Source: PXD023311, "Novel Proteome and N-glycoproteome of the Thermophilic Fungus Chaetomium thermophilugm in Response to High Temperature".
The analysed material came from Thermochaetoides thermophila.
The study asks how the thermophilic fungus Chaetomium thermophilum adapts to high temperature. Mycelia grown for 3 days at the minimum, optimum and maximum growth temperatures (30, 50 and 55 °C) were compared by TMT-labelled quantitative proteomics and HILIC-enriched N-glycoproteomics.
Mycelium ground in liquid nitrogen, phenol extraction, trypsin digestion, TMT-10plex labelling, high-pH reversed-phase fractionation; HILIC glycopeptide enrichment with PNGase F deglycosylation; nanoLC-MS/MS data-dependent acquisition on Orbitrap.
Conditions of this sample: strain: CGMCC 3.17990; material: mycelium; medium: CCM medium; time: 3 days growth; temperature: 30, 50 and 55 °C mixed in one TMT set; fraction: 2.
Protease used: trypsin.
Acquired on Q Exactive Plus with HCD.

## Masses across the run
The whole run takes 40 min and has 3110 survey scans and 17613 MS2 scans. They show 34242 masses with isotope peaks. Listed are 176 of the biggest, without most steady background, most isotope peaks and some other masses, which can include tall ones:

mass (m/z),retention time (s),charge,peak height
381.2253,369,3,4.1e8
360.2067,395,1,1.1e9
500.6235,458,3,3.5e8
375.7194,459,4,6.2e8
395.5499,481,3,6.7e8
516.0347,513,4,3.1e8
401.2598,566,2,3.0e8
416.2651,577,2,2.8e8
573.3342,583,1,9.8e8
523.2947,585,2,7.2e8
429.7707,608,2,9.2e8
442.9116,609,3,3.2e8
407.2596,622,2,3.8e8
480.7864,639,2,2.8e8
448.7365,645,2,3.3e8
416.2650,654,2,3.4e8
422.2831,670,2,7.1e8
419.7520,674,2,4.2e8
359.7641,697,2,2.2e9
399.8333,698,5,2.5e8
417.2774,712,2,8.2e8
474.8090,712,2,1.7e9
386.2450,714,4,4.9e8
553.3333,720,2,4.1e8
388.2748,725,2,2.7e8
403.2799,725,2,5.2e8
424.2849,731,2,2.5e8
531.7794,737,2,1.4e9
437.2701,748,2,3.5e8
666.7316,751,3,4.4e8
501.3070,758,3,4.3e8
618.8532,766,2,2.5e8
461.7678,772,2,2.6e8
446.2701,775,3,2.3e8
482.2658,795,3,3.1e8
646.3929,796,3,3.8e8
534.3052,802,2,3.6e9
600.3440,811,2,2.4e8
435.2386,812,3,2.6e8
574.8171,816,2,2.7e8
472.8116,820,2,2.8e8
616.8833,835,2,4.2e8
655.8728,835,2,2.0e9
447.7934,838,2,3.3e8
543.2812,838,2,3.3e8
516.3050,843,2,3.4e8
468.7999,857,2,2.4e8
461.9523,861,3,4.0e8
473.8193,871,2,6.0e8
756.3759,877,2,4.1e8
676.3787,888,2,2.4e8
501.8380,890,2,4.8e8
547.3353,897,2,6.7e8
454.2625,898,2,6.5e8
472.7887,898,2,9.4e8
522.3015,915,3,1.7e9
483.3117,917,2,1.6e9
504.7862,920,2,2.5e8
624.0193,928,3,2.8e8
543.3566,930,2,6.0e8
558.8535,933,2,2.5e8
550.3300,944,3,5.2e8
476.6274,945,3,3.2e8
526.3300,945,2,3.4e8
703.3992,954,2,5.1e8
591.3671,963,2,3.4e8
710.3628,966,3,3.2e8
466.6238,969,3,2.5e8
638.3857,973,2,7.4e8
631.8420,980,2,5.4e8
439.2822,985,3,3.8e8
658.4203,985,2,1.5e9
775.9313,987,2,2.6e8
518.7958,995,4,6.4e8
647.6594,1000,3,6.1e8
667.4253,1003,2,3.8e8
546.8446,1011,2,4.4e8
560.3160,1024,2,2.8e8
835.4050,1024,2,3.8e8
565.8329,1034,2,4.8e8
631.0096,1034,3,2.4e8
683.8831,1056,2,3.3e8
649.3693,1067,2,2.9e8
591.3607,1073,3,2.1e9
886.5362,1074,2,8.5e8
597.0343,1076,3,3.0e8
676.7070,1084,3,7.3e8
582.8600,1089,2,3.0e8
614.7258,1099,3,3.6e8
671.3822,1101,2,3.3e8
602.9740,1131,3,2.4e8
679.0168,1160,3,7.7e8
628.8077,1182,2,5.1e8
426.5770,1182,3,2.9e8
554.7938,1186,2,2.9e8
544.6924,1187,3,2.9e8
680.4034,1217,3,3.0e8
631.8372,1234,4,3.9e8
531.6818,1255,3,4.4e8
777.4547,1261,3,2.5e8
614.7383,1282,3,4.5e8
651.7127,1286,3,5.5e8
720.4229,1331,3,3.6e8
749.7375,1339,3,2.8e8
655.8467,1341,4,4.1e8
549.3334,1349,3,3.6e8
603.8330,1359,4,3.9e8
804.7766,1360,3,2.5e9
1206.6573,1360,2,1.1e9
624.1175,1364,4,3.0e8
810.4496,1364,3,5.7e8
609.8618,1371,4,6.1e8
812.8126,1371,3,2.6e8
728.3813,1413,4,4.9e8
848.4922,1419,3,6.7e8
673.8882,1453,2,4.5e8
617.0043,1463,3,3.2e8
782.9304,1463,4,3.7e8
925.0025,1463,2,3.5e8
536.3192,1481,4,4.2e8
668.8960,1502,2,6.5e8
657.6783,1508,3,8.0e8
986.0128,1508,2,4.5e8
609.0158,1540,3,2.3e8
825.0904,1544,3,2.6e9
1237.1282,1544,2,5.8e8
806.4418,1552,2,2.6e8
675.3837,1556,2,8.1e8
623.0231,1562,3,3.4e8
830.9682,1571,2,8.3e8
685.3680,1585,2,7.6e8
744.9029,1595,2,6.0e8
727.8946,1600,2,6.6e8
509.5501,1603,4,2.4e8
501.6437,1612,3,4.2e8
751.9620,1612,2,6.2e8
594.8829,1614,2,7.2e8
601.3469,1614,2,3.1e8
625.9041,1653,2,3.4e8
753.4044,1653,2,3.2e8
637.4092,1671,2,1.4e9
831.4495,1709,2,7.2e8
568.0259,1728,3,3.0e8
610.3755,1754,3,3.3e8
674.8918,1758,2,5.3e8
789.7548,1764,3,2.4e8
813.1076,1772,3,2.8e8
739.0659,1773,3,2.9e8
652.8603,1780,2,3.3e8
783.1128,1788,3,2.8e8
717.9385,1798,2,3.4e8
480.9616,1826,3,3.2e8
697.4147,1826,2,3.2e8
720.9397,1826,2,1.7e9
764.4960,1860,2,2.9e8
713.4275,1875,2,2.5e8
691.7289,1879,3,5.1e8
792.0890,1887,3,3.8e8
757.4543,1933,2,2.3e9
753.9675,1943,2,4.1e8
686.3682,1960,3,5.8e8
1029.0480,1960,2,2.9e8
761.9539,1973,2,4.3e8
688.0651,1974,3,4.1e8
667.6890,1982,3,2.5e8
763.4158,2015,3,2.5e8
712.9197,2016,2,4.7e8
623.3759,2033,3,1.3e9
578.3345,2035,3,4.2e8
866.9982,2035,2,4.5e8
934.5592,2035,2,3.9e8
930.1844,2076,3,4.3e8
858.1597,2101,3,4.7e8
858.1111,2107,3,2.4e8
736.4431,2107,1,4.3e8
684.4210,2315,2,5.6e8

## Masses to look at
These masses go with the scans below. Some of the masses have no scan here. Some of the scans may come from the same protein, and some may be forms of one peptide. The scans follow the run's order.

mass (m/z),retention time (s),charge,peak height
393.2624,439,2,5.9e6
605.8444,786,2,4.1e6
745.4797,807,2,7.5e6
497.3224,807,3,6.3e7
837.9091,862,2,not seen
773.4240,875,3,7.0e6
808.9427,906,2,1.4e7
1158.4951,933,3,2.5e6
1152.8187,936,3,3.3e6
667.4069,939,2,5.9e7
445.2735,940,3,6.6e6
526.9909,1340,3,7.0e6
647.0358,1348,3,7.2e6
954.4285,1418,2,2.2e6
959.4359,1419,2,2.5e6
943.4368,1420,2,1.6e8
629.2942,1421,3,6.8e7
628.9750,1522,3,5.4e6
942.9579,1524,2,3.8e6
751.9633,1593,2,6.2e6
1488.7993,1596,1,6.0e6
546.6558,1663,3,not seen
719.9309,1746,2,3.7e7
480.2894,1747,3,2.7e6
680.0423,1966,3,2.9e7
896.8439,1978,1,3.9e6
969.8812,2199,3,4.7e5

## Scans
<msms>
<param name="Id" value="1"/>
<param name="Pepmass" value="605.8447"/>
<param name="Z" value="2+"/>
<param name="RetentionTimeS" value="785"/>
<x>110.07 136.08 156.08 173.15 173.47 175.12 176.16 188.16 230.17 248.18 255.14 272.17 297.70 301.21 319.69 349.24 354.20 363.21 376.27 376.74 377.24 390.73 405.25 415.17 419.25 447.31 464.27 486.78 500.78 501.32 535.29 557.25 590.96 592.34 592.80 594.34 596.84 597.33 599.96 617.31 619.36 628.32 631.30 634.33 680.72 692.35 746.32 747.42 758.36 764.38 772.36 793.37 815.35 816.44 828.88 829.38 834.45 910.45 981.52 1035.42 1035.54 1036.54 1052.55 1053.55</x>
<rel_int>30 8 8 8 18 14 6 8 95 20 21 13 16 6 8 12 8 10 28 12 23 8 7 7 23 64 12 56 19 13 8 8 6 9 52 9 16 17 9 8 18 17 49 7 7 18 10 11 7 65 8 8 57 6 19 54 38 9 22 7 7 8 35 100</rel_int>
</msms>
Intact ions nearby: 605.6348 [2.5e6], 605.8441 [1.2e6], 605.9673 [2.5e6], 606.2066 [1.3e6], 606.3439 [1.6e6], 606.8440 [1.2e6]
Shortlist:
- [TMT6plex]-FSQGDAK[TMT6plex] (confidence 95%)
From: Cytochrome c (CTHT_0002850, G0RZG2, Chaetomium thermophilum)
Matched peaks:
- whole tag, 230.17
- b5, 764.38
- y2, 447.31
- y6, 834.45
- y1, 376.27
- b1, 377.24
- y4, 619.36
- precursor-NH3++, 597.33
- precursor-H2O++, 596.84
- a1, 349.24
- b2, 464.27
- y5, 747.42
- y6-H2O, 816.44

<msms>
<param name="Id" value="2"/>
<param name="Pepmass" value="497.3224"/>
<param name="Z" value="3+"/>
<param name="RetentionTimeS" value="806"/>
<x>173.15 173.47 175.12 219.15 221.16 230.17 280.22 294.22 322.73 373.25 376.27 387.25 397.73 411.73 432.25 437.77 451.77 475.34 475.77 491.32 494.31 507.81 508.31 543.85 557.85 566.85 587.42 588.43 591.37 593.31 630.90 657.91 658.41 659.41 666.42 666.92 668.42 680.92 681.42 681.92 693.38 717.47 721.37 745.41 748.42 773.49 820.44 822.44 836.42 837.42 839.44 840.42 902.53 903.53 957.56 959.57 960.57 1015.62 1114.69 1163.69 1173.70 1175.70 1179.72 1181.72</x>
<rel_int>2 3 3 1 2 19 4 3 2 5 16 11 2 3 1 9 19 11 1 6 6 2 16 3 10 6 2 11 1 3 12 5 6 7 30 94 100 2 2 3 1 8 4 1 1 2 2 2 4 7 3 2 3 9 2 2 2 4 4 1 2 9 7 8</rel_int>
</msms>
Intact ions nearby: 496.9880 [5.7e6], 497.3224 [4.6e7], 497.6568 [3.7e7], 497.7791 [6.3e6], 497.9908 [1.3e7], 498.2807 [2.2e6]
Shortlist:
- [TMT6plex]-K[TMT6plex]GEELVK[TMT6plex] (confidence 99%)
From: Uncharacterized protein (CTHT_0024800, G0S5M5, Chaetomium thermophilum)
Matched peaks:
- b4++, 451.77
- whole tag, 230.17
- y1, 376.27
- b5++, 508.31
- b3++, 387.25
- y2, 475.34
- y3, 588.43
- b6++, 557.85
- y6, 903.53
- y4, 717.47
- precursor-H2O+++, 491.32
- b5, 1015.62
- b6, 1114.69
- b4, 902.53
- b1++, 294.22
- b2++, 322.73
- b1, 587.42
- b3, 773.49

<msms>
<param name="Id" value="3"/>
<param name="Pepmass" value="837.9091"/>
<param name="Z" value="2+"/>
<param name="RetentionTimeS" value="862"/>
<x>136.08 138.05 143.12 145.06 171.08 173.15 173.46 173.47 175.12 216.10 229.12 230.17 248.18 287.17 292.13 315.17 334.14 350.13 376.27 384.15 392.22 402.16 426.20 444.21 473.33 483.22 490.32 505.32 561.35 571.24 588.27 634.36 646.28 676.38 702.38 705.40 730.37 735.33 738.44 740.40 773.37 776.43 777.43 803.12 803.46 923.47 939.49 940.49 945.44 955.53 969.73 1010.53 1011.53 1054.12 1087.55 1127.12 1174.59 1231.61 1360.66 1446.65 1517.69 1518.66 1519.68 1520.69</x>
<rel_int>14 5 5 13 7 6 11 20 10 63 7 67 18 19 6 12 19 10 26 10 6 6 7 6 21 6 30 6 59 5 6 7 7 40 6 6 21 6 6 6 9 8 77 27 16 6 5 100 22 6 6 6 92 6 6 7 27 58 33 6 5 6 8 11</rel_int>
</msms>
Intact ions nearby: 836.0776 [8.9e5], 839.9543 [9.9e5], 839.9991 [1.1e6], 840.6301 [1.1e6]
Shortlist:
- SGAVEGYAYTDANK[TMT6plex] (confidence 99%)
From: Cytochrome c (CTHT_0002850, G0RZG2, Chaetomium thermophilum)
Matched peaks:
- y6, 940.49
- y7, 1011.53
- y5, 777.43
- whole tag, 230.17
- b3, 216.10
- y3, 561.35
- y9, 1231.61
- y4, 676.38
- y10, 1360.66
- y2, 490.32
- y8, 1174.59
- y1, 376.27
- a4, 287.17
- immonium Y, 136.08
- b2, 145.06
- b4, 315.17
- internal EGY, 350.13
- b7-H2O, 646.28
- b5-H2O, 426.20
- internal VE, 229.12
- b6-H2O, 483.22
- b5, 444.21
- internal GYA, 292.13
- b8, 735.33
- internal TDAN, 402.16
- y6-NH3, 923.47

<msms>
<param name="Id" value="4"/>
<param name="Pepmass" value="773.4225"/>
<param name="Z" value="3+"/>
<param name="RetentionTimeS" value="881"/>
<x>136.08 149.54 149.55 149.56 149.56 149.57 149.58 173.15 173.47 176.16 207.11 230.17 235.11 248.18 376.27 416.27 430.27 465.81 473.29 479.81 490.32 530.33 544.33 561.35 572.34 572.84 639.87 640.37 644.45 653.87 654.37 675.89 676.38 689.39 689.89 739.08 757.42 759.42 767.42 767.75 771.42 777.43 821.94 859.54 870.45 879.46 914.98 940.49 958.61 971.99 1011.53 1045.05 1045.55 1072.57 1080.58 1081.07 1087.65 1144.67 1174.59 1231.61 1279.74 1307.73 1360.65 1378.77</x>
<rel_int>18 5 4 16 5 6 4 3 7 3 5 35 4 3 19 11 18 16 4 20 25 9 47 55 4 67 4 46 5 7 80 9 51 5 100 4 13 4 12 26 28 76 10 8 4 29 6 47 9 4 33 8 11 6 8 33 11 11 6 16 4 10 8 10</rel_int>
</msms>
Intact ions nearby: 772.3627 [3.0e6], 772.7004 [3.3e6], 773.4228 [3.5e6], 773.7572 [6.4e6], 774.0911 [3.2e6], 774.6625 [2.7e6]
Shortlist: none found

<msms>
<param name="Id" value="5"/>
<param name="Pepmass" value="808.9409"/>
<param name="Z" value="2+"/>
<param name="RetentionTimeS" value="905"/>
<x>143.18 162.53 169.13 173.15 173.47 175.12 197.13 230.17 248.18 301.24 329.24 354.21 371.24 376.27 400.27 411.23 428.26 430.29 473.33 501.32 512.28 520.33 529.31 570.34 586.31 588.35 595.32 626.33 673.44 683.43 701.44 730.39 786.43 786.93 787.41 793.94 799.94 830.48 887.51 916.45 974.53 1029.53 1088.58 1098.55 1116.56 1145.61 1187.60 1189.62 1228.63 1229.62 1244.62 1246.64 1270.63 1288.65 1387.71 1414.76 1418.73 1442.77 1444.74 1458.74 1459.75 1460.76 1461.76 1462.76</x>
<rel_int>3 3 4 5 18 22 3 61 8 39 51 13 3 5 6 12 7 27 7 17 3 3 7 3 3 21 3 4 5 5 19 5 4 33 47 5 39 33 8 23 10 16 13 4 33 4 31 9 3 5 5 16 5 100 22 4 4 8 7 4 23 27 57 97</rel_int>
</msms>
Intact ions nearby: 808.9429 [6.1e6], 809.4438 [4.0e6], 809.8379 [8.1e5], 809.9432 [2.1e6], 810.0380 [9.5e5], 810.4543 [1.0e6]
Shortlist:
- [TMT6plex]-VTASIEGSNTGPVR (confidence 99%)
From: Beta-mannosidase B (CTHT_0073870, G0SHY9, Chaetomium thermophilum)
Matched peaks:
- y13, 1288.65
- whole tag, 230.17
- b1, 329.24
- y8, 787.41
- a1, 301.24
- precursor-H2O++, 799.94
- y11, 1116.56
- b6, 830.48
- y12, 1187.60
- b2, 430.29
- y9, 916.45
- y1, 175.12
- b4, 588.35
- b5, 701.44
- b3, 501.32
- b11, 1246.64
- y10, 1029.53
- y3-NH3, 354.21
- b9, 1088.58
- y4-NH3, 411.23
- b8, 974.53
- b10, 1189.62
- b7, 887.51
- b13, 1442.77
- y5, 529.31
- y4, 428.26
- a3, 473.33
- b5-H2O, 683.43
- b11-NH3, 1229.62
- a5, 673.44
- y13-H2O, 1270.63
- y7, 730.39
- y6-NH3, 626.33
- internal PV-CO, 169.13
- a13, 1414.76
- y11-H2O, 1098.55
- b11-H2O, 1228.63
- y3, 371.24
- b4-H2O, 570.34
- internal PV, 197.13
- y5-NH3, 512.28

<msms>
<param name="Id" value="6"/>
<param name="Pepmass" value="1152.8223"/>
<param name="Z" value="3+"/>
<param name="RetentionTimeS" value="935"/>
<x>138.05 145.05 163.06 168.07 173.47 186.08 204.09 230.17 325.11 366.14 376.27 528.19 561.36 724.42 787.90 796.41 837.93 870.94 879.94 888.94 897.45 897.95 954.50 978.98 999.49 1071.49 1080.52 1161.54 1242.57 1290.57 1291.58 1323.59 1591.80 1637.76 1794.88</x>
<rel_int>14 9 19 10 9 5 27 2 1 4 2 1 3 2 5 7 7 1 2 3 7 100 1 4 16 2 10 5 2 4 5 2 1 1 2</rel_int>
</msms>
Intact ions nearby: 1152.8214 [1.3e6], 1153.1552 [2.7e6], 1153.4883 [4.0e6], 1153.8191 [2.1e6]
Shortlist:
- [TMT6plex]-YN[Glycan:HexNAc2Hex9]MTEYGQK[TMT6plex] (confidence 90%)
From: Carbohydrate esterase family 16 protein (CTHT_0038570, G0S8M1, Chaetomium thermophilum)
Matched peaks:
- Y1++, 897.95
- oxonium HexNAc, 204.09
- Y2++, 999.49
- oxonium HexNAc fragment, 138.05
- Y3++, 1080.52
- oxonium HexNAc-2H2O, 168.07
- Y0++, 796.41
- oxonium HexNAc-H2O, 186.08
- Y4++, 1161.54
- oxonium HexHexNAc, 366.14
- y3, 561.36
- y1, 376.27
- y4, 724.42
- Y1, 1794.88
- whole tag, 230.17
- Y5++, 1242.57
- oxonium Hex2HexNAc, 528.19
- y6, 954.50
- Y0, 1591.80

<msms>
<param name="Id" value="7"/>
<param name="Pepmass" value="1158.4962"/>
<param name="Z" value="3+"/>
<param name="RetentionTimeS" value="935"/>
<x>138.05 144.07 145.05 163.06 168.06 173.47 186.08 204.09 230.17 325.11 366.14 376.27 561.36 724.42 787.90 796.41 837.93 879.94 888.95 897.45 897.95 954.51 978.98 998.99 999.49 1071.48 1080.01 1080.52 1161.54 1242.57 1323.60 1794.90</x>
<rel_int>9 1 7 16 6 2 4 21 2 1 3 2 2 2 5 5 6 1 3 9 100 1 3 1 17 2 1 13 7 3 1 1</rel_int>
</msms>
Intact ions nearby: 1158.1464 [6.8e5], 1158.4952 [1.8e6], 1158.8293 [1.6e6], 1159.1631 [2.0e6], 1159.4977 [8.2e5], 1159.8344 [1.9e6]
Shortlist:
- [TMT6plex]-YNMTEYGQK[TMT6plex] with an N-glycan of about 1882 Da, composition not settled (confidence 90%)
From: Carbohydrate esterase family 16 protein (CTHT_0038570, G0S8M1, Chaetomium thermophilum)
Matched peaks:
- Y1++, 897.95
- oxonium HexNAc, 204.09
- Y2++, 999.49
- Y3++, 1080.52
- oxonium HexNAc fragment, 138.05
- Y4++, 1161.54
- oxonium HexNAc-2H2O, 168.06
- Y0++, 796.41
- oxonium HexNAc-H2O, 186.08
- Y5++, 1242.57
- oxonium HexHexNAc, 366.14
- y1, 376.27
- y3, 561.36
- y4, 724.42
- whole tag, 230.17
- b7-NH3, 1071.48
- y6, 954.51
- Y1, 1794.90
- oxonium HexNAc fragment, 144.07

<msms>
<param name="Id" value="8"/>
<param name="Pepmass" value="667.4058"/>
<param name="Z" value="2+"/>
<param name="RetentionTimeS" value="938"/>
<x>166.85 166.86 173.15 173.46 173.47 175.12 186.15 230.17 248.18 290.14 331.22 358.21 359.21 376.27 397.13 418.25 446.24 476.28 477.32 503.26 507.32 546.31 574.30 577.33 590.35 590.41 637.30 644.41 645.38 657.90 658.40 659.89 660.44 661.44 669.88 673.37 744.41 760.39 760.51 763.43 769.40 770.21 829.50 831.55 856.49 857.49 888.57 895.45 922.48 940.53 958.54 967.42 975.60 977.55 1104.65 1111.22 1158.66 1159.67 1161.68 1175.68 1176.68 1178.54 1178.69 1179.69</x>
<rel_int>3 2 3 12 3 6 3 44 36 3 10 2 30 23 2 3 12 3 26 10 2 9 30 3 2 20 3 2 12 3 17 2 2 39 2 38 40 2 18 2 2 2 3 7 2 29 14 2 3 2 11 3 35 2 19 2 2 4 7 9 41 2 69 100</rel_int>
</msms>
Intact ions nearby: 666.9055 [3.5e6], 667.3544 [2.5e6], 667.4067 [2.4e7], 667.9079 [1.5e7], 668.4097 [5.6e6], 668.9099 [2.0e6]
Shortlist:
- [TMT6plex]-ESGAVALTK[TMT6plex] (confidence 99%)
From: L-asparaginase-like protein (CTHT_0041660, G0SAB3, Chaetomium thermophilum)
Matched peaks:
- whole tag, 230.17
- b6, 744.41
- y4, 661.44
- b5, 673.37
- y8, 975.60
- b1, 359.21
- b4, 574.30
- b7, 857.49
- y2, 477.32
- y1, 376.27
- y3, 590.41
- y5, 760.51
- precursor-H2O++, 658.40
- y7, 888.57
- b2, 446.24
- b8, 958.54
- b3, 503.26
- a1, 331.22
- a4, 546.31
- y6, 831.55
- a7, 829.50
- a2, 418.25
- b8-H2O, 940.53

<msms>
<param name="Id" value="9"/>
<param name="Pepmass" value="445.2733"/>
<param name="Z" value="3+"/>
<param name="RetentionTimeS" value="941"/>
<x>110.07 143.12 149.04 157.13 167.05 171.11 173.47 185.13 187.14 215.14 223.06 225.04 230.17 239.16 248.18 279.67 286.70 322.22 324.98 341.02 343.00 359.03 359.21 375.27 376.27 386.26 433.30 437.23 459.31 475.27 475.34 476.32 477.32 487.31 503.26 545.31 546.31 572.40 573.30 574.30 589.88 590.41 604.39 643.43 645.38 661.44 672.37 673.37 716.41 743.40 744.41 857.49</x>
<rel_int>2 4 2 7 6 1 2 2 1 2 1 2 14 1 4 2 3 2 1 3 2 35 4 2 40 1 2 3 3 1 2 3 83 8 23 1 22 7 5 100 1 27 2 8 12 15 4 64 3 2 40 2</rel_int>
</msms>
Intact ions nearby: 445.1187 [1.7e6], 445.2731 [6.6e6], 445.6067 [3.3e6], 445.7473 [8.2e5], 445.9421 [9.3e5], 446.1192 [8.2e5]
Same neutral mass as scan 8, at another charge and at about the same time. The peaks in common include that scan's b4, b5, b6, b7, y1, y2, y3 and y4.
Shortlist:
- [TMT6plex]-ESGAVALTK[TMT6plex] (confidence 99%)
From: L-asparaginase-like protein (CTHT_0041660, G0SAB3, Chaetomium thermophilum)
Matched peaks:
- b4, 574.30
- y2, 477.32
- b5, 673.37
- y1, 376.27
- b6, 744.41
- y3, 590.41
- b3, 503.26
- a4, 546.31
- y4, 661.44
- whole tag, 230.17
- a5, 645.38
- y4-H2O, 643.43
- y3-H2O, 572.40
- internal AL-CO, 157.13
- b1, 359.21
- internal AV-CO, 143.12
- a6, 716.41
- y3-H2O++, 286.70
- y2-H2O, 459.31
- y4-H2O++, 322.22
- internal AL, 185.13
- b7, 857.49
- internal LT, 215.14
- internal LT-CO, 187.14
- internal AV, 171.11
- y2++, 239.16
- a3, 475.27

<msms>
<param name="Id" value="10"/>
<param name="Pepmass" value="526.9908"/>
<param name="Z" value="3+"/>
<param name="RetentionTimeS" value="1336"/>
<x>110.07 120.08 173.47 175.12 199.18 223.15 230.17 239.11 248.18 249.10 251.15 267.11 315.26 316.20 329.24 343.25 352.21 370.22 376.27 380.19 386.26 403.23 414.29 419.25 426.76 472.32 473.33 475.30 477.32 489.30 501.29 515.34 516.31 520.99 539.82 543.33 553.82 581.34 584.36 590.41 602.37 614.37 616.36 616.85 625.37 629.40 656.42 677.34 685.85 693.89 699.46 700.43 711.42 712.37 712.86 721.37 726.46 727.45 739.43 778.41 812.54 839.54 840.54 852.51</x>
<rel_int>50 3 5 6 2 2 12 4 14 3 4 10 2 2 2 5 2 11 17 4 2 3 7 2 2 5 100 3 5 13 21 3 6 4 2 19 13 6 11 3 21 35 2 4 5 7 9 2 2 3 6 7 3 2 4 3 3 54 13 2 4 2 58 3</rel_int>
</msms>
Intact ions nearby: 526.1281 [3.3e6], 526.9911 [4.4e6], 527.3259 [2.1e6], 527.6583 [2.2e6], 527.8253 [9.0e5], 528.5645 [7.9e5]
Shortlist:
- [TMT6plex]-VGDLILHEPK[TMT6plex] (confidence 99%)
From: Uncharacterized protein (CTHT_0019630, G0S347, Chaetomium thermophilum)
Matched peaks:
- y2, 473.33
- b6, 840.54
- b5, 727.45
- immonium H, 110.07
- b4, 614.37
- y3, 602.37
- b3, 501.29
- y1, 376.27
- b7++, 489.30
- y4, 739.43
- b8++, 553.82
- whole tag, 230.17
- y3-H2O, 584.36
- y4++, 370.22
- internal HE, 267.11
- a5, 699.46
- a6, 812.54
- precursor-H2O+++, 520.99
- internal HE-CO, 239.11
- internal LH, 251.15
- internal LHE, 380.19
- y5, 852.51
- internal HE-H2O, 249.10
- internal LH-CO, 223.15
- y5++, 426.76
- b1, 329.24
- b2, 386.26

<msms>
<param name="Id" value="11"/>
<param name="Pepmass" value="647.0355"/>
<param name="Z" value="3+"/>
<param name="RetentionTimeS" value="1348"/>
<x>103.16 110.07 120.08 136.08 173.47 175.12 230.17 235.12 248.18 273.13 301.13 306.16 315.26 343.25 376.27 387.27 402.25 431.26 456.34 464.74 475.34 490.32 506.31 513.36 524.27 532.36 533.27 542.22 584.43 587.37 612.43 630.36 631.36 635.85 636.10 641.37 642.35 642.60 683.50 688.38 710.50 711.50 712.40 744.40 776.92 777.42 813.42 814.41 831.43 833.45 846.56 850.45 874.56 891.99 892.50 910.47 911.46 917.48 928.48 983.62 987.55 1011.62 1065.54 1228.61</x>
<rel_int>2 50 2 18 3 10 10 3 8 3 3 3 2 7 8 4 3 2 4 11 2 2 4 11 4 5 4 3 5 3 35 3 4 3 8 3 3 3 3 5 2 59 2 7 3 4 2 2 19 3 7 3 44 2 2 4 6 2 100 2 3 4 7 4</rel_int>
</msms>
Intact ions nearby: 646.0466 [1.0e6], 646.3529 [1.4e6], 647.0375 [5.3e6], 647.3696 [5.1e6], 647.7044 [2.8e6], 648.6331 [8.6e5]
Shortlist:
- [TMT6plex]-IIGVVYHPSNNELVR (confidence 99%)
From: 40S ribosomal protein S8 (CTHT_0005360, G0RY45, Chaetomium thermophilum)
Matched peaks:
- y8, 928.48
- b5, 711.50
- immonium H, 110.07
- b6, 874.56
- b4, 612.43
- y7, 831.43
- immonium Y, 136.08
- y8++, 464.74
- b3, 513.36
- whole tag, 230.17
- y1, 175.12
- b1, 343.25
- y9, 1065.54
- a6, 846.56
- y6, 744.40
- y8-NH3, 911.46
- a4, 584.43
- b2, 456.34
- y9-H2O++, 524.27
- y8-H2O, 910.47
- b7, 1011.62
- b7++, 506.31
- y3, 387.27
- y10, 1228.61
- b12++ M+1, 777.42
- y9++, 533.27
- a5, 683.50
- internal HP, 235.12
- b12++, 776.92
- internal YH, 301.13
- internal YH-CO, 273.13
- y5, 630.36
- precursor-NH3+++, 641.37
- internal PSNNE, 542.22
- a1, 315.26
- a7, 983.62
- b11++, 712.40
- y7-H2O, 813.42
- y7-NH3, 814.41

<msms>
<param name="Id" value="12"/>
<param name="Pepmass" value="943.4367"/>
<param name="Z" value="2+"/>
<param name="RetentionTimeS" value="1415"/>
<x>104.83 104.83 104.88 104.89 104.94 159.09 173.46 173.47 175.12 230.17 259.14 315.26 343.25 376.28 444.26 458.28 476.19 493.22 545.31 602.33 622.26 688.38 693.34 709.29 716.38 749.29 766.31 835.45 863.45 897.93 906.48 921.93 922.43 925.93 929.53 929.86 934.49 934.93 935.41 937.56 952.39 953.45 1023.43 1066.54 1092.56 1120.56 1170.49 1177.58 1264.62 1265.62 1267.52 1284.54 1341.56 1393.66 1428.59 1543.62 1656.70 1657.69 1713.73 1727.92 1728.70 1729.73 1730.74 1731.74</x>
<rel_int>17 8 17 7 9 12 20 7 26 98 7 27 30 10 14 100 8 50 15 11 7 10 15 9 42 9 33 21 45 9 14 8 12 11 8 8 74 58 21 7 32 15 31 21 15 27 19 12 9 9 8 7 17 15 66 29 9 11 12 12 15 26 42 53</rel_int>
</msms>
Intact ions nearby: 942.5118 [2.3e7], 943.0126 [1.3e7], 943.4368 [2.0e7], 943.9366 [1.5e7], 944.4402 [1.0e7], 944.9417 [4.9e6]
Shortlist:
- [TMT6plex]-LDSGNFAWGSEGC[Carbamidomethyl]TR (confidence 99%)
From: 40S ribosomal protein S8 (CTHT_0005360, G0RY45, Chaetomium thermophilum)
Matched peaks:
- b2, 458.28
- whole tag, 230.17
- y13, 1428.59
- precursor-NH3++, 934.93
- y4, 493.22
- b6, 863.45
- b5, 716.38
- y7, 766.31
- y8, 952.39
- y9, 1023.43
- b1, 343.25
- y14, 1543.62
- a1, 315.26
- b8, 1120.56
- y1, 175.12
- a6, 835.45
- y10, 1170.49
- y12, 1341.56
- b3, 545.31
- b11, 1393.66
- a8, 1092.56
- b9, 1177.58
- immonium W, 159.09
- b4, 602.33
- a5, 688.38
- y6, 709.29
- b10 M+1, 1265.62
- y7-NH3, 749.29
- b10, 1264.62
- y11-NH3, 1267.52
- y4-NH3, 476.19
- y2-NH3, 259.14
- y11, 1284.54
- y5, 622.26

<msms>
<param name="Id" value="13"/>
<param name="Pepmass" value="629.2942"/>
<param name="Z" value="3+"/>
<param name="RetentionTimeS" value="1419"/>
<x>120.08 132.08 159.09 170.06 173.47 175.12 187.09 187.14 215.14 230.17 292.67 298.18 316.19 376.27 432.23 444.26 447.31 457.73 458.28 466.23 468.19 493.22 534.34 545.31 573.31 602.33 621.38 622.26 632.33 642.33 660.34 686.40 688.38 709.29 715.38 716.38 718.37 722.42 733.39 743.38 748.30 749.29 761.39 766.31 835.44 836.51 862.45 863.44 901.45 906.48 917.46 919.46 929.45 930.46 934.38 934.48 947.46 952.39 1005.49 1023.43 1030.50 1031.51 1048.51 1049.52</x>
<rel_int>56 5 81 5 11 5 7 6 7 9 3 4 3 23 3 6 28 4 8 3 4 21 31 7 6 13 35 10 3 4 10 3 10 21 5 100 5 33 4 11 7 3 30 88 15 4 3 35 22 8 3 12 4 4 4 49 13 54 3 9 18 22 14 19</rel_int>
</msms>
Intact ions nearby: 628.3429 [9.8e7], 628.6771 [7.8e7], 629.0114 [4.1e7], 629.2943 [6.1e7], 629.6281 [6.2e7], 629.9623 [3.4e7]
Same neutral mass as scan 12, in a different charge state and at about the same time. Shared peaks include scan 12's b6, y1, y4, y5, y6, y7, y8 and y9.
Shortlist:
- [TMT6plex]-LDSGNFAWGSEGC[Carbamidomethyl]TR (confidence 99%)
From: 40S ribosomal protein S8 (CTHT_0005360, G0RY45, Chaetomium thermophilum)
Matched peaks:
- b5, 716.38
- y7, 766.31
- immonium W, 159.09
- immonium F, 120.08
- y8, 952.39
- b7, 934.48
- b6, 863.44
- y4, 493.22
- y6, 709.29
- b4, 602.33
- y5, 622.26
- a5, 688.38
- y9, 1023.43
- whole tag, 230.17
- b2, 458.28
- a7, 906.48
- b3, 545.31
- y7-H2O, 748.30
- y1, 175.12
- y8-H2O, 934.38
- y8-NH3++, 468.19
- b7-NH3, 917.46
Probable second peptide in the scan: [TMT6plex]-VDESTWTLTSSAK[TMT6plex]/3 at m/z 628.34, with y1 376.27, b2 444.26, y2 447.31, y3 534.34, b3 573.31, y4 621.38, b4 660.34, y5 722.42, b5 761.39, b6 947.46, b7 1048.51

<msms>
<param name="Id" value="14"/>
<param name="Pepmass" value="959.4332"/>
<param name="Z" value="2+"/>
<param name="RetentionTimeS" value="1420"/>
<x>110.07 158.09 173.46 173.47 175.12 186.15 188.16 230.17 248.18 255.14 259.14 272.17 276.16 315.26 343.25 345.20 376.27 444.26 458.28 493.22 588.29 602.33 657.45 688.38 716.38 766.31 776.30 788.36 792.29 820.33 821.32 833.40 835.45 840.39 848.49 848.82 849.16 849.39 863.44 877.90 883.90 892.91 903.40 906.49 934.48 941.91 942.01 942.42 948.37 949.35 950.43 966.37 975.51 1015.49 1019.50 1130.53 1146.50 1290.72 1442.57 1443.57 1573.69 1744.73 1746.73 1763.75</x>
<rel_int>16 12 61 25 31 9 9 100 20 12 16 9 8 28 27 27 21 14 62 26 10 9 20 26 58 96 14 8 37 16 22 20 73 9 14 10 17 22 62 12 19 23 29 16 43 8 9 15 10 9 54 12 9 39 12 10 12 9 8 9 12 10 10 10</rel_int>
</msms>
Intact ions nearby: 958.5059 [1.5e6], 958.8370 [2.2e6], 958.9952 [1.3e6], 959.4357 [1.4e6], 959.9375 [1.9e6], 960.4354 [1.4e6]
Compared with scan 13, the neutral mass is about 31.99 Da heavier. The peaks in common include scan 13's b2, b4, b5, b6, b7, y1, y4 and y7.
Shortlist:
- [TMT6plex]-LDSGNFAW[Dioxidation]GSEGC[Carbamidomethyl]TR (confidence 90%)
From: 40S ribosomal protein S8 (CTHT_0005360, G0RY45, Chaetomium thermophilum)
Matched peaks:
- whole tag, 230.17
- y7, 766.31
- a6, 835.45
- b2, 458.28
- b6, 863.44
- b5, 716.38
- precursor-H2O++, 950.43
- b7, 934.48
- y1, 175.12
- a1, 315.26
- b1, 343.25
- y4, 493.22
- a5, 688.38
- y2-NH3, 259.14
- a7, 906.49
- y8-H2O, 966.37
- y1-NH3, 158.09
- y13-H2O M+1, 1443.57
- b4, 602.33
- y2, 276.16
- y13-H2O, 1442.57

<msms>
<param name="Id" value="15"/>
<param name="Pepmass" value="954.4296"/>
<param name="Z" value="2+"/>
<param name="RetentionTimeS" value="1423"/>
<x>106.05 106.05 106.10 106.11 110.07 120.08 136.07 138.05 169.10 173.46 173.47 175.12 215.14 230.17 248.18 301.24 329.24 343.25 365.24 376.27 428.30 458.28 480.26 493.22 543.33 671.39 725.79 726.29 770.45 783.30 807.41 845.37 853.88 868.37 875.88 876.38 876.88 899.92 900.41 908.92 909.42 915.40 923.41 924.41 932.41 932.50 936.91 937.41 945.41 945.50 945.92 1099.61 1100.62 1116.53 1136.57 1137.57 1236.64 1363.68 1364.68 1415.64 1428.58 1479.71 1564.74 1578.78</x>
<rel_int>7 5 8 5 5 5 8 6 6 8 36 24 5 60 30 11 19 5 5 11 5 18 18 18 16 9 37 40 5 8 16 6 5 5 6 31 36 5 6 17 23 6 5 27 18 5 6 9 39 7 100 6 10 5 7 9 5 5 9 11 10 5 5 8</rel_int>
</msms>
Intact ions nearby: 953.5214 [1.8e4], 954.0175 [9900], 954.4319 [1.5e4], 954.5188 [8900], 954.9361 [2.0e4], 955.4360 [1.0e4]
Shortlist:
- [TMT6plex]-LDSGNFAWGSEGC[Carbamidomethyl]TR with a sodium ion in place of a proton (+21.982 Da); the site is not settled (confidence 30%)
From: 40S ribosomal protein S8 (CTHT_0005360, G0RY45, Chaetomium thermophilum), if the peptide is right
Matched peaks:
- precursor-NH3++, 945.92
- whole tag, 230.17
- precursor-H2O++, 945.41
- y1, 175.12
- y4, 493.22
- b2, 480.26
- b11, 1415.64
- y13, 1428.58
- y14++, 783.30
- b1, 343.25
- immonium F, 120.08

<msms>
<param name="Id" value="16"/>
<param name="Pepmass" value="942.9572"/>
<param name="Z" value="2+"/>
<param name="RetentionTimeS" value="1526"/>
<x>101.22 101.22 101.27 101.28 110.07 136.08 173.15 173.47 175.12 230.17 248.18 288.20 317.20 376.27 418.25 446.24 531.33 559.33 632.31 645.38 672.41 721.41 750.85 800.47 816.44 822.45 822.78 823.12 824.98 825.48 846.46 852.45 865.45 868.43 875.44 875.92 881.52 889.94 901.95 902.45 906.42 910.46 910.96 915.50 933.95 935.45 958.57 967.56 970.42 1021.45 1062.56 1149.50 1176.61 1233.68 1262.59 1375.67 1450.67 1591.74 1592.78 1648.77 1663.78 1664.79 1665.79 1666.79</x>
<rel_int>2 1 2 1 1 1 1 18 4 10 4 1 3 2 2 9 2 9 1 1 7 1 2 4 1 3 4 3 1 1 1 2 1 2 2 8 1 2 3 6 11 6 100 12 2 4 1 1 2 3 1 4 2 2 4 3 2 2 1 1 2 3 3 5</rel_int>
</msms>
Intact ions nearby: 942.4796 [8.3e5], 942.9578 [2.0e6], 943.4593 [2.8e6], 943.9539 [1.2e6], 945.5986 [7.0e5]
Shortlist:
- [TMT6plex]-SEILQDFNC[Carbamidomethyl]GGM[Oxidation]LR (confidence 99%)
From: L-asparaginase-like protein (CTHT_0041660, G0SAB3, Chaetomium thermophilum)
Matched peaks:
- precursor-CH4SO++, 910.96
- b6, 915.50
- y8-CH4SO, 906.42
- whole tag, 230.17
- b2, 446.24
- b3, 559.33
- b4, 672.41
- y11-CH4SO, 1262.59
- y1, 175.12
- y10-CH4SO, 1149.50
- b5, 800.47
- y9-CH4SO, 1021.45
- y12-CH4SO, 1375.67
- b1, 317.20
- a2, 418.25
- b8, 1176.61
- a3, 531.33
- y8, 970.42
- precursor-H2O++, 933.95
- b11, 1450.67
- b7, 1062.56
- y2, 288.20

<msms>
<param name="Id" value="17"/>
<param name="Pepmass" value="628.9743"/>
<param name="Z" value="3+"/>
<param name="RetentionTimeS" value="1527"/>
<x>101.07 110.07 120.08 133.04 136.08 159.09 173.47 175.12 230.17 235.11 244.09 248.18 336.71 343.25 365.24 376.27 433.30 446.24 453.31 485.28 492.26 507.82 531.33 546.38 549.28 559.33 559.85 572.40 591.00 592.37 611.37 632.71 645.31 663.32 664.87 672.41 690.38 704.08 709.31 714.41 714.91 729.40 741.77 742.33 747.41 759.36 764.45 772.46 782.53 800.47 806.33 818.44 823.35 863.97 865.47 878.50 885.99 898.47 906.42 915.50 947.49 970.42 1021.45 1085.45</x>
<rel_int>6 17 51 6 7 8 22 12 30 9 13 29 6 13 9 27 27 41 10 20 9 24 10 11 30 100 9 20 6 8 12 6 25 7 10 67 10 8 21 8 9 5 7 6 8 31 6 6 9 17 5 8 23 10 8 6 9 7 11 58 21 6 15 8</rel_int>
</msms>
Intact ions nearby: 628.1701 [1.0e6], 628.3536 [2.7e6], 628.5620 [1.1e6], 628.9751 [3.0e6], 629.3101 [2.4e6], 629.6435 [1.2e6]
The same neutral mass as scan 16, in a different charge state and at about the same time. Recurring here: scan 16's b2, b3, b4, b5, b6, y1 and y8.
Shortlist:
- [TMT6plex]-SEILQDFNC[Carbamidomethyl]GGM[Oxidation]LR (confidence 99%)
From: L-asparaginase-like protein (CTHT_0041660, G0SAB3, Chaetomium thermophilum)
Matched peaks:
- b3, 559.33
- b4, 672.41
- b6, 915.50
- immonium F, 120.08
- b2, 446.24
- y7-CH4SO, 759.36
- whole tag, 230.17
- y5, 549.28
- y6-CH4SO, 645.31
- y7, 823.35
- y6, 709.31
- y5-CH4SO, 485.28
- b5, 800.47
- y9-CH4SO, 1021.45
- internal QD, 244.09
- y1, 175.12
- y8-CH4SO, 906.42
- a3, 531.33
- y4, 492.26
- y9, 1085.45
- b6-NH3, 898.47
- immonium Q, 101.07
- immonium C(cam), 133.04
- y8, 970.42
- y7-NH3, 806.33

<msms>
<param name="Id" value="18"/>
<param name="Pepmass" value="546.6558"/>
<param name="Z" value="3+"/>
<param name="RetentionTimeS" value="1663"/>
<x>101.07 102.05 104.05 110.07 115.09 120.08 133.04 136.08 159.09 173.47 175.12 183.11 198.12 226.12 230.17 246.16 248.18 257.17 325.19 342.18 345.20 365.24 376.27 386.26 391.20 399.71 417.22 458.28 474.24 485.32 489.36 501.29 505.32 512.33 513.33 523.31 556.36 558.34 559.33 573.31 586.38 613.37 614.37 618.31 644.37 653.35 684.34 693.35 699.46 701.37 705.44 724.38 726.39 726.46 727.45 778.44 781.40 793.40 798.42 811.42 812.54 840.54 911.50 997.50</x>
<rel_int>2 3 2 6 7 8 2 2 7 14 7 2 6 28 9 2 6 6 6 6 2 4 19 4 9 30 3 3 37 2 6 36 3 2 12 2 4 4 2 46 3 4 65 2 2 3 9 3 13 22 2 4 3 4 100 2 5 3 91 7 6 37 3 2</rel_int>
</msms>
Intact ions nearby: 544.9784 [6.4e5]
Shortlist:
- [TMT6plex]-GVDLLLPQVGGNAR (confidence 99%)
From: 2-nitropropane dioxygenase-like protein (CTHT_0038630, G0S8M6, Chaetomium thermophilum)
Matched peaks:
- b5, 727.45
- y8, 798.42
- b4, 614.37
- y6, 573.31
- b6, 840.54
- y5, 474.24
- b3, 501.29
- y8++, 399.71
- internal PQ, 226.12
- y7, 701.37
- a5, 699.46
- y8-NH3++, 391.20
- y7-NH3, 684.34
- whole tag, 230.17
- y1, 175.12
- internal PQV, 325.19
- a6, 812.54
- internal PQ-CO, 198.12
- y8-NH3, 781.40
- b2, 386.26
- y9, 911.50
- y4, 417.22
- a4, 586.38
- y2, 246.16
- immonium Q, 101.07

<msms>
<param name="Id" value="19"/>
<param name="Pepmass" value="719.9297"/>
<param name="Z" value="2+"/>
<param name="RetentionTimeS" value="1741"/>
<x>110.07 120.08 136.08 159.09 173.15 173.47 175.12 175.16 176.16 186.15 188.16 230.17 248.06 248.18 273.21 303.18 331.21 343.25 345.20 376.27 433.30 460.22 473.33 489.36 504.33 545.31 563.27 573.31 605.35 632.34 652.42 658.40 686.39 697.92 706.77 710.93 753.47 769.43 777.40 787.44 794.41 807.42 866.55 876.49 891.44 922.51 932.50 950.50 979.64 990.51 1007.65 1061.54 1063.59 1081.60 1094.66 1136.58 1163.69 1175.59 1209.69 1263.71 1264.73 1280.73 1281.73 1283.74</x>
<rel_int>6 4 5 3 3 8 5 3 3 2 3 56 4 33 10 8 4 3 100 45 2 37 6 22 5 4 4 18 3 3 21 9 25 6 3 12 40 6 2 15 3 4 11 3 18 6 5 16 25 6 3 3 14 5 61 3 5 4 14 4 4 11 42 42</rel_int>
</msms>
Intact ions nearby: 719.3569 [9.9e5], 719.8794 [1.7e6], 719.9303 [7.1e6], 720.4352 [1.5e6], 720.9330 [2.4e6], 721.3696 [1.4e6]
Shortlist:
- [TMT6plex]-N[Deamidated]DLITYLK[TMT6plex] (confidence 99%)
From: Cytochrome c (CTHT_0002850, G0RZG2, Chaetomium thermophilum)
Matched peaks:
- b1, 345.20
- y7, 1094.66
- whole tag, 230.17
- y1, 376.27
- y4, 753.47
- b2, 460.22
- b4, 686.39
- y6, 979.64
- y2, 489.36
- y3, 652.42
- b3, 573.31
- b6, 950.50
- b5, 787.44
- b7, 1063.59
- precursor-H2O++, 710.93
- y5, 866.55
- a4, 658.40
- a6, 922.51
- b5-H2O, 769.43
- immonium Y, 136.08
- b6-H2O, 932.50
- a3, 545.31

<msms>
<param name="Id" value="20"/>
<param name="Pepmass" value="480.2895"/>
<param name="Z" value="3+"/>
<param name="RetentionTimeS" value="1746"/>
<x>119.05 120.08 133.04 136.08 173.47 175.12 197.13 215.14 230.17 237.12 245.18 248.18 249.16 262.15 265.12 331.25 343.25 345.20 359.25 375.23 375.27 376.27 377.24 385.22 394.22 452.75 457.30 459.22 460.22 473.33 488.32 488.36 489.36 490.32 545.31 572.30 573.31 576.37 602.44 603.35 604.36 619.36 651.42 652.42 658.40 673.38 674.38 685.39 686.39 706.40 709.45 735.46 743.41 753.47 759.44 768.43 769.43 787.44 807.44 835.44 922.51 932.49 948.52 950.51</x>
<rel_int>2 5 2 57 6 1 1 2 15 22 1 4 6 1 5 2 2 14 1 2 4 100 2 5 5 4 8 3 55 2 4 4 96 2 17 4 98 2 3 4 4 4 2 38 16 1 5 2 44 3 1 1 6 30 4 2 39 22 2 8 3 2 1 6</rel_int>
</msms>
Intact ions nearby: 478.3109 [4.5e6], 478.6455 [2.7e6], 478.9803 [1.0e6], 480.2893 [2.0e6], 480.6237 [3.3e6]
Same neutral mass as scan 19, at another charge and at about the same time. The peaks in common include scan 19's b3, b4, b5, b6, y1, y2, y3 and y4.
Shortlist:
- [TMT6plex]-N[Deamidated]DLITYLK[TMT6plex] (confidence 99%)
From: Cytochrome c (CTHT_0002850, G0RZG2, Chaetomium thermophilum)
Matched peaks:
- y1, 376.27
- b3, 573.31
- y2, 489.36
- immonium Y, 136.08
- b2, 460.22
- b4, 686.39
- b5-H2O, 769.43
- y3, 652.42
- y4, 753.47
- internal TY-CO, 237.12
- b5, 787.44
- a3, 545.31
- a4, 658.40
- whole tag, 230.17
- b1, 345.20
- b6, 950.51
- internal TY, 265.12
- a5, 759.44
- a6, 922.51
- b6-H2O, 932.49
- y6++, 490.32
- internal IT, 215.14
- y4++, 377.24
- y1-NH3, 359.25
- y2++, 245.18
- y4-H2O, 735.46
- internal IT-H2O, 197.13

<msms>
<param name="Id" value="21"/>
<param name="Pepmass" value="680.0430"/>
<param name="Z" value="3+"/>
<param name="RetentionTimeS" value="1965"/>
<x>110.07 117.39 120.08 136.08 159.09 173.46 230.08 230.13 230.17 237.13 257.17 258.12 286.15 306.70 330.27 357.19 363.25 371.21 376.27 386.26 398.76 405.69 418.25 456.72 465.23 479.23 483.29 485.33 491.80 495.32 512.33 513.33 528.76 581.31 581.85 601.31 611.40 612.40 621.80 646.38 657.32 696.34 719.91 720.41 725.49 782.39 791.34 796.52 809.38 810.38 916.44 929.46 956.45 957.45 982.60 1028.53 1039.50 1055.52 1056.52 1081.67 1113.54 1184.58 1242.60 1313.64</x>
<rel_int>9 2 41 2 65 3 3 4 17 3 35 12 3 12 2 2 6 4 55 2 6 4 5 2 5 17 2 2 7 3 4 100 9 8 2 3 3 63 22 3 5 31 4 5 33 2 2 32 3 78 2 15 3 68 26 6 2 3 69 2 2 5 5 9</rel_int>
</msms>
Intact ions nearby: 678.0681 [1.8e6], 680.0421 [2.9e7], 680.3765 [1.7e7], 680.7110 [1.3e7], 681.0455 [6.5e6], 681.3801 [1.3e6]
Shortlist:
- [TMT6plex]-STYDNFVWAIVHK[TMT6plex] (confidence 99%)
From: Uncharacterized protein (CTHT_0024800, G0S5M5, Chaetomium thermophilum)
Matched peaks:
- y2, 513.33
- b5, 810.38
- b7, 1056.52
- b6, 957.45
- immonium W, 159.09
- y3, 612.40
- y1, 376.27
- immonium F, 120.08
- y2++, 257.17
- y4, 725.49
- y5, 796.52
- b4, 696.34
- y6, 982.60
- whole tag, 230.17
- a6, 929.46
- internal WA, 258.12
- y3++, 306.70
- b9, 1313.64
- immonium H, 110.07
- b3, 581.31
- y6++, 491.80
- y5++, 398.76
- y4++, 363.25
- a7, 1028.53
- b8, 1242.60
- b2, 418.25
- internal WAI, 371.21
- internal WA-CO, 230.13
- y2-H2O, 495.32
- internal DN, 230.08
- internal VW, 286.15
- internal VH, 237.13
- y7, 1081.67
- b7-NH3, 1039.50
- y6-NH3++, 483.29
- internal VWA, 357.19
- a5, 782.39
- immonium Y, 136.08

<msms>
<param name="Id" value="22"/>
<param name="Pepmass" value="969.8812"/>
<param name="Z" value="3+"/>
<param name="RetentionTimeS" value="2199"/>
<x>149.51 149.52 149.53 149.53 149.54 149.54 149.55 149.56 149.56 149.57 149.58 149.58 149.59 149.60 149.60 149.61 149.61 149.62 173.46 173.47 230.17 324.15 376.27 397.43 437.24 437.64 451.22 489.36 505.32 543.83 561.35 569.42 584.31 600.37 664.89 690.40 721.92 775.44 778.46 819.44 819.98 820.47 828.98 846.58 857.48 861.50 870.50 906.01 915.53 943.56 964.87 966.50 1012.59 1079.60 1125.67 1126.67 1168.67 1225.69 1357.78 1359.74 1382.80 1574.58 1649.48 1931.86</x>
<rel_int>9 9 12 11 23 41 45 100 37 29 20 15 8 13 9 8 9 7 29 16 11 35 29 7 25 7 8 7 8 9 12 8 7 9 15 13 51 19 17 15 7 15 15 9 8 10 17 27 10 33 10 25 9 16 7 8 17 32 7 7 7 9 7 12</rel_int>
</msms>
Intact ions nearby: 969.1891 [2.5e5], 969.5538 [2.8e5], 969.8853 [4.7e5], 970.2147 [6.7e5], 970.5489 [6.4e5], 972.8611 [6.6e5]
Shortlist:
- [TMT6plex]-K[TMT6plex]IEQELENLTTALFEEANK[TMT6plex] (confidence 99%)
From: Putative GDP-GTP exchange factor (CTHT_0011530, G0S0X0, Chaetomium thermophilum)
Matched peaks:
- b8++, 721.92
- y1, 376.27
- b12-H2O++, 906.01
- y6, 966.50
- b11-H2O++, 870.50
- b9++, 778.46
- y7, 1079.60
- b7++, 664.89
- b10++, 828.98
- y5, 819.44
- b10-NH3++, 820.47
- y4, 690.40
- y3, 561.35
- whole tag, 230.17
- b6++, 600.37
- b5++, 543.83
- b10-H2O++, 819.98

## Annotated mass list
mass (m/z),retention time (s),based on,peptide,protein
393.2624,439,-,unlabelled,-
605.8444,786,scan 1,[TMT6plex]-FSQGDAK[TMT6plex],Cytochrome c (G0RZG2)
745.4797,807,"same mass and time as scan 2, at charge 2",[TMT6plex]-K[TMT6plex]GEELVK[TMT6plex],Uncharacterized protein (G0S5M5)
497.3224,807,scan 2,[TMT6plex]-K[TMT6plex]GEELVK[TMT6plex],Uncharacterized protein (G0S5M5)
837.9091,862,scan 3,SGAVEGYAYTDANK[TMT6plex],Cytochrome c (G0RZG2)
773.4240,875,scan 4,unlabelled,-
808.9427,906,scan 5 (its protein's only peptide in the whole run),[TMT6plex]-VTASIEGSNTGPVR,Beta-mannosidase B (G0SHY9) (rests on one peptide)
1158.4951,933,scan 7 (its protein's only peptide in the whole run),"[TMT6plex]-YNMTEYGQK[TMT6plex], glycosylated (about 1882 Da of glycan, composition uncertain)",Carbohydrate esterase family 16 protein (G0S8M1) (rests on one peptide)
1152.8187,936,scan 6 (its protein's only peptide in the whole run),[TMT6plex]-YN[Glycan:HexNAc2Hex9]MTEYGQK[TMT6plex],Carbohydrate esterase family 16 protein (G0S8M1) (rests on one peptide)
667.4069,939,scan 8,[TMT6plex]-ESGAVALTK[TMT6plex],L-asparaginase-like protein (G0SAB3)
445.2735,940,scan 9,[TMT6plex]-ESGAVALTK[TMT6plex],L-asparaginase-like protein (G0SAB3)
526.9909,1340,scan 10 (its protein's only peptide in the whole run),[TMT6plex]-VGDLILHEPK[TMT6plex],Uncharacterized protein (G0S347) (rests on one peptide)
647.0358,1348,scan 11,[TMT6plex]-IIGVVYHPSNNELVR,40S ribosomal protein S8 (G0RY45)
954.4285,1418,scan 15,"[TMT6plex]-LDSGNFAWGSEGC[Carbamidomethyl]TR and a sodium ion in place of a proton (+21.982 Da), position not fixed by the fragments (only a guess)","40S ribosomal protein S8 (G0RY45), if the peptide is right"
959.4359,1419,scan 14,[TMT6plex]-LDSGNFAW[Dioxidation]GSEGC[Carbamidomethyl]TR,40S ribosomal protein S8 (G0RY45)
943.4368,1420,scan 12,[TMT6plex]-LDSGNFAWGSEGC[Carbamidomethyl]TR,40S ribosomal protein S8 (G0RY45)
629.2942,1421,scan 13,[TMT6plex]-LDSGNFAWGSEGC[Carbamidomethyl]TR,40S ribosomal protein S8 (G0RY45)
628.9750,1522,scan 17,[TMT6plex]-SEILQDFNC[Carbamidomethyl]GGM[Oxidation]LR,L-asparaginase-like protein (G0SAB3)
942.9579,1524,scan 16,[TMT6plex]-SEILQDFNC[Carbamidomethyl]GGM[Oxidation]LR,L-asparaginase-like protein (G0SAB3)
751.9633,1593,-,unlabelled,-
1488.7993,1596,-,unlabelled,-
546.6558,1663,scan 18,[TMT6plex]-GVDLLLPQVGGNAR,2-nitropropane dioxygenase-like protein (G0S8M6)
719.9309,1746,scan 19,[TMT6plex]-N[Deamidated]DLITYLK[TMT6plex],Cytochrome c (G0RZG2)
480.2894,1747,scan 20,[TMT6plex]-N[Deamidated]DLITYLK[TMT6plex],Cytochrome c (G0RZG2)
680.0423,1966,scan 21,[TMT6plex]-STYDNFVWAIVHK[TMT6plex],Uncharacterized protein (G0S5M5)
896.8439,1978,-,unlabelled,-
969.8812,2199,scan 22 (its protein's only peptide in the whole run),[TMT6plex]-K[TMT6plex]IEQELENLTTALFEEANK[TMT6plex],Putative GDP-GTP exchange factor (G0S0X0) (rests on one peptide)

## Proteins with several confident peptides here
- Scans 1, 3, 19 and 20: 3 peptides of Cytochrome c (CTHT_0002850, G0RZG2, Chaetomium thermophilum). These scans cover residues 3-9, 45-58 and 97-104 of its 108 residues.
- Scans 2 and 21: 2 peptides of Uncharacterized protein (CTHT_0024800, G0S5M5, Chaetomium thermophilum). These scans cover residues 133-139 and 240-252 of its 447 residues.
- Scans 8, 9, 16 and 17: 2 peptides of L-asparaginase-like protein (CTHT_0041660, G0SAB3, Chaetomium thermophilum). These scans cover residues 369-377 and 423-436 of its 477 residues.
- Scans 11, 12, 13 and 14: 2 peptides of 40S ribosomal protein S8 (CTHT_0005360, G0RY45, Chaetomium thermophilum). These scans cover residues 60-74 and 78-92 of its 202 residues. Scan 15 may belong here too.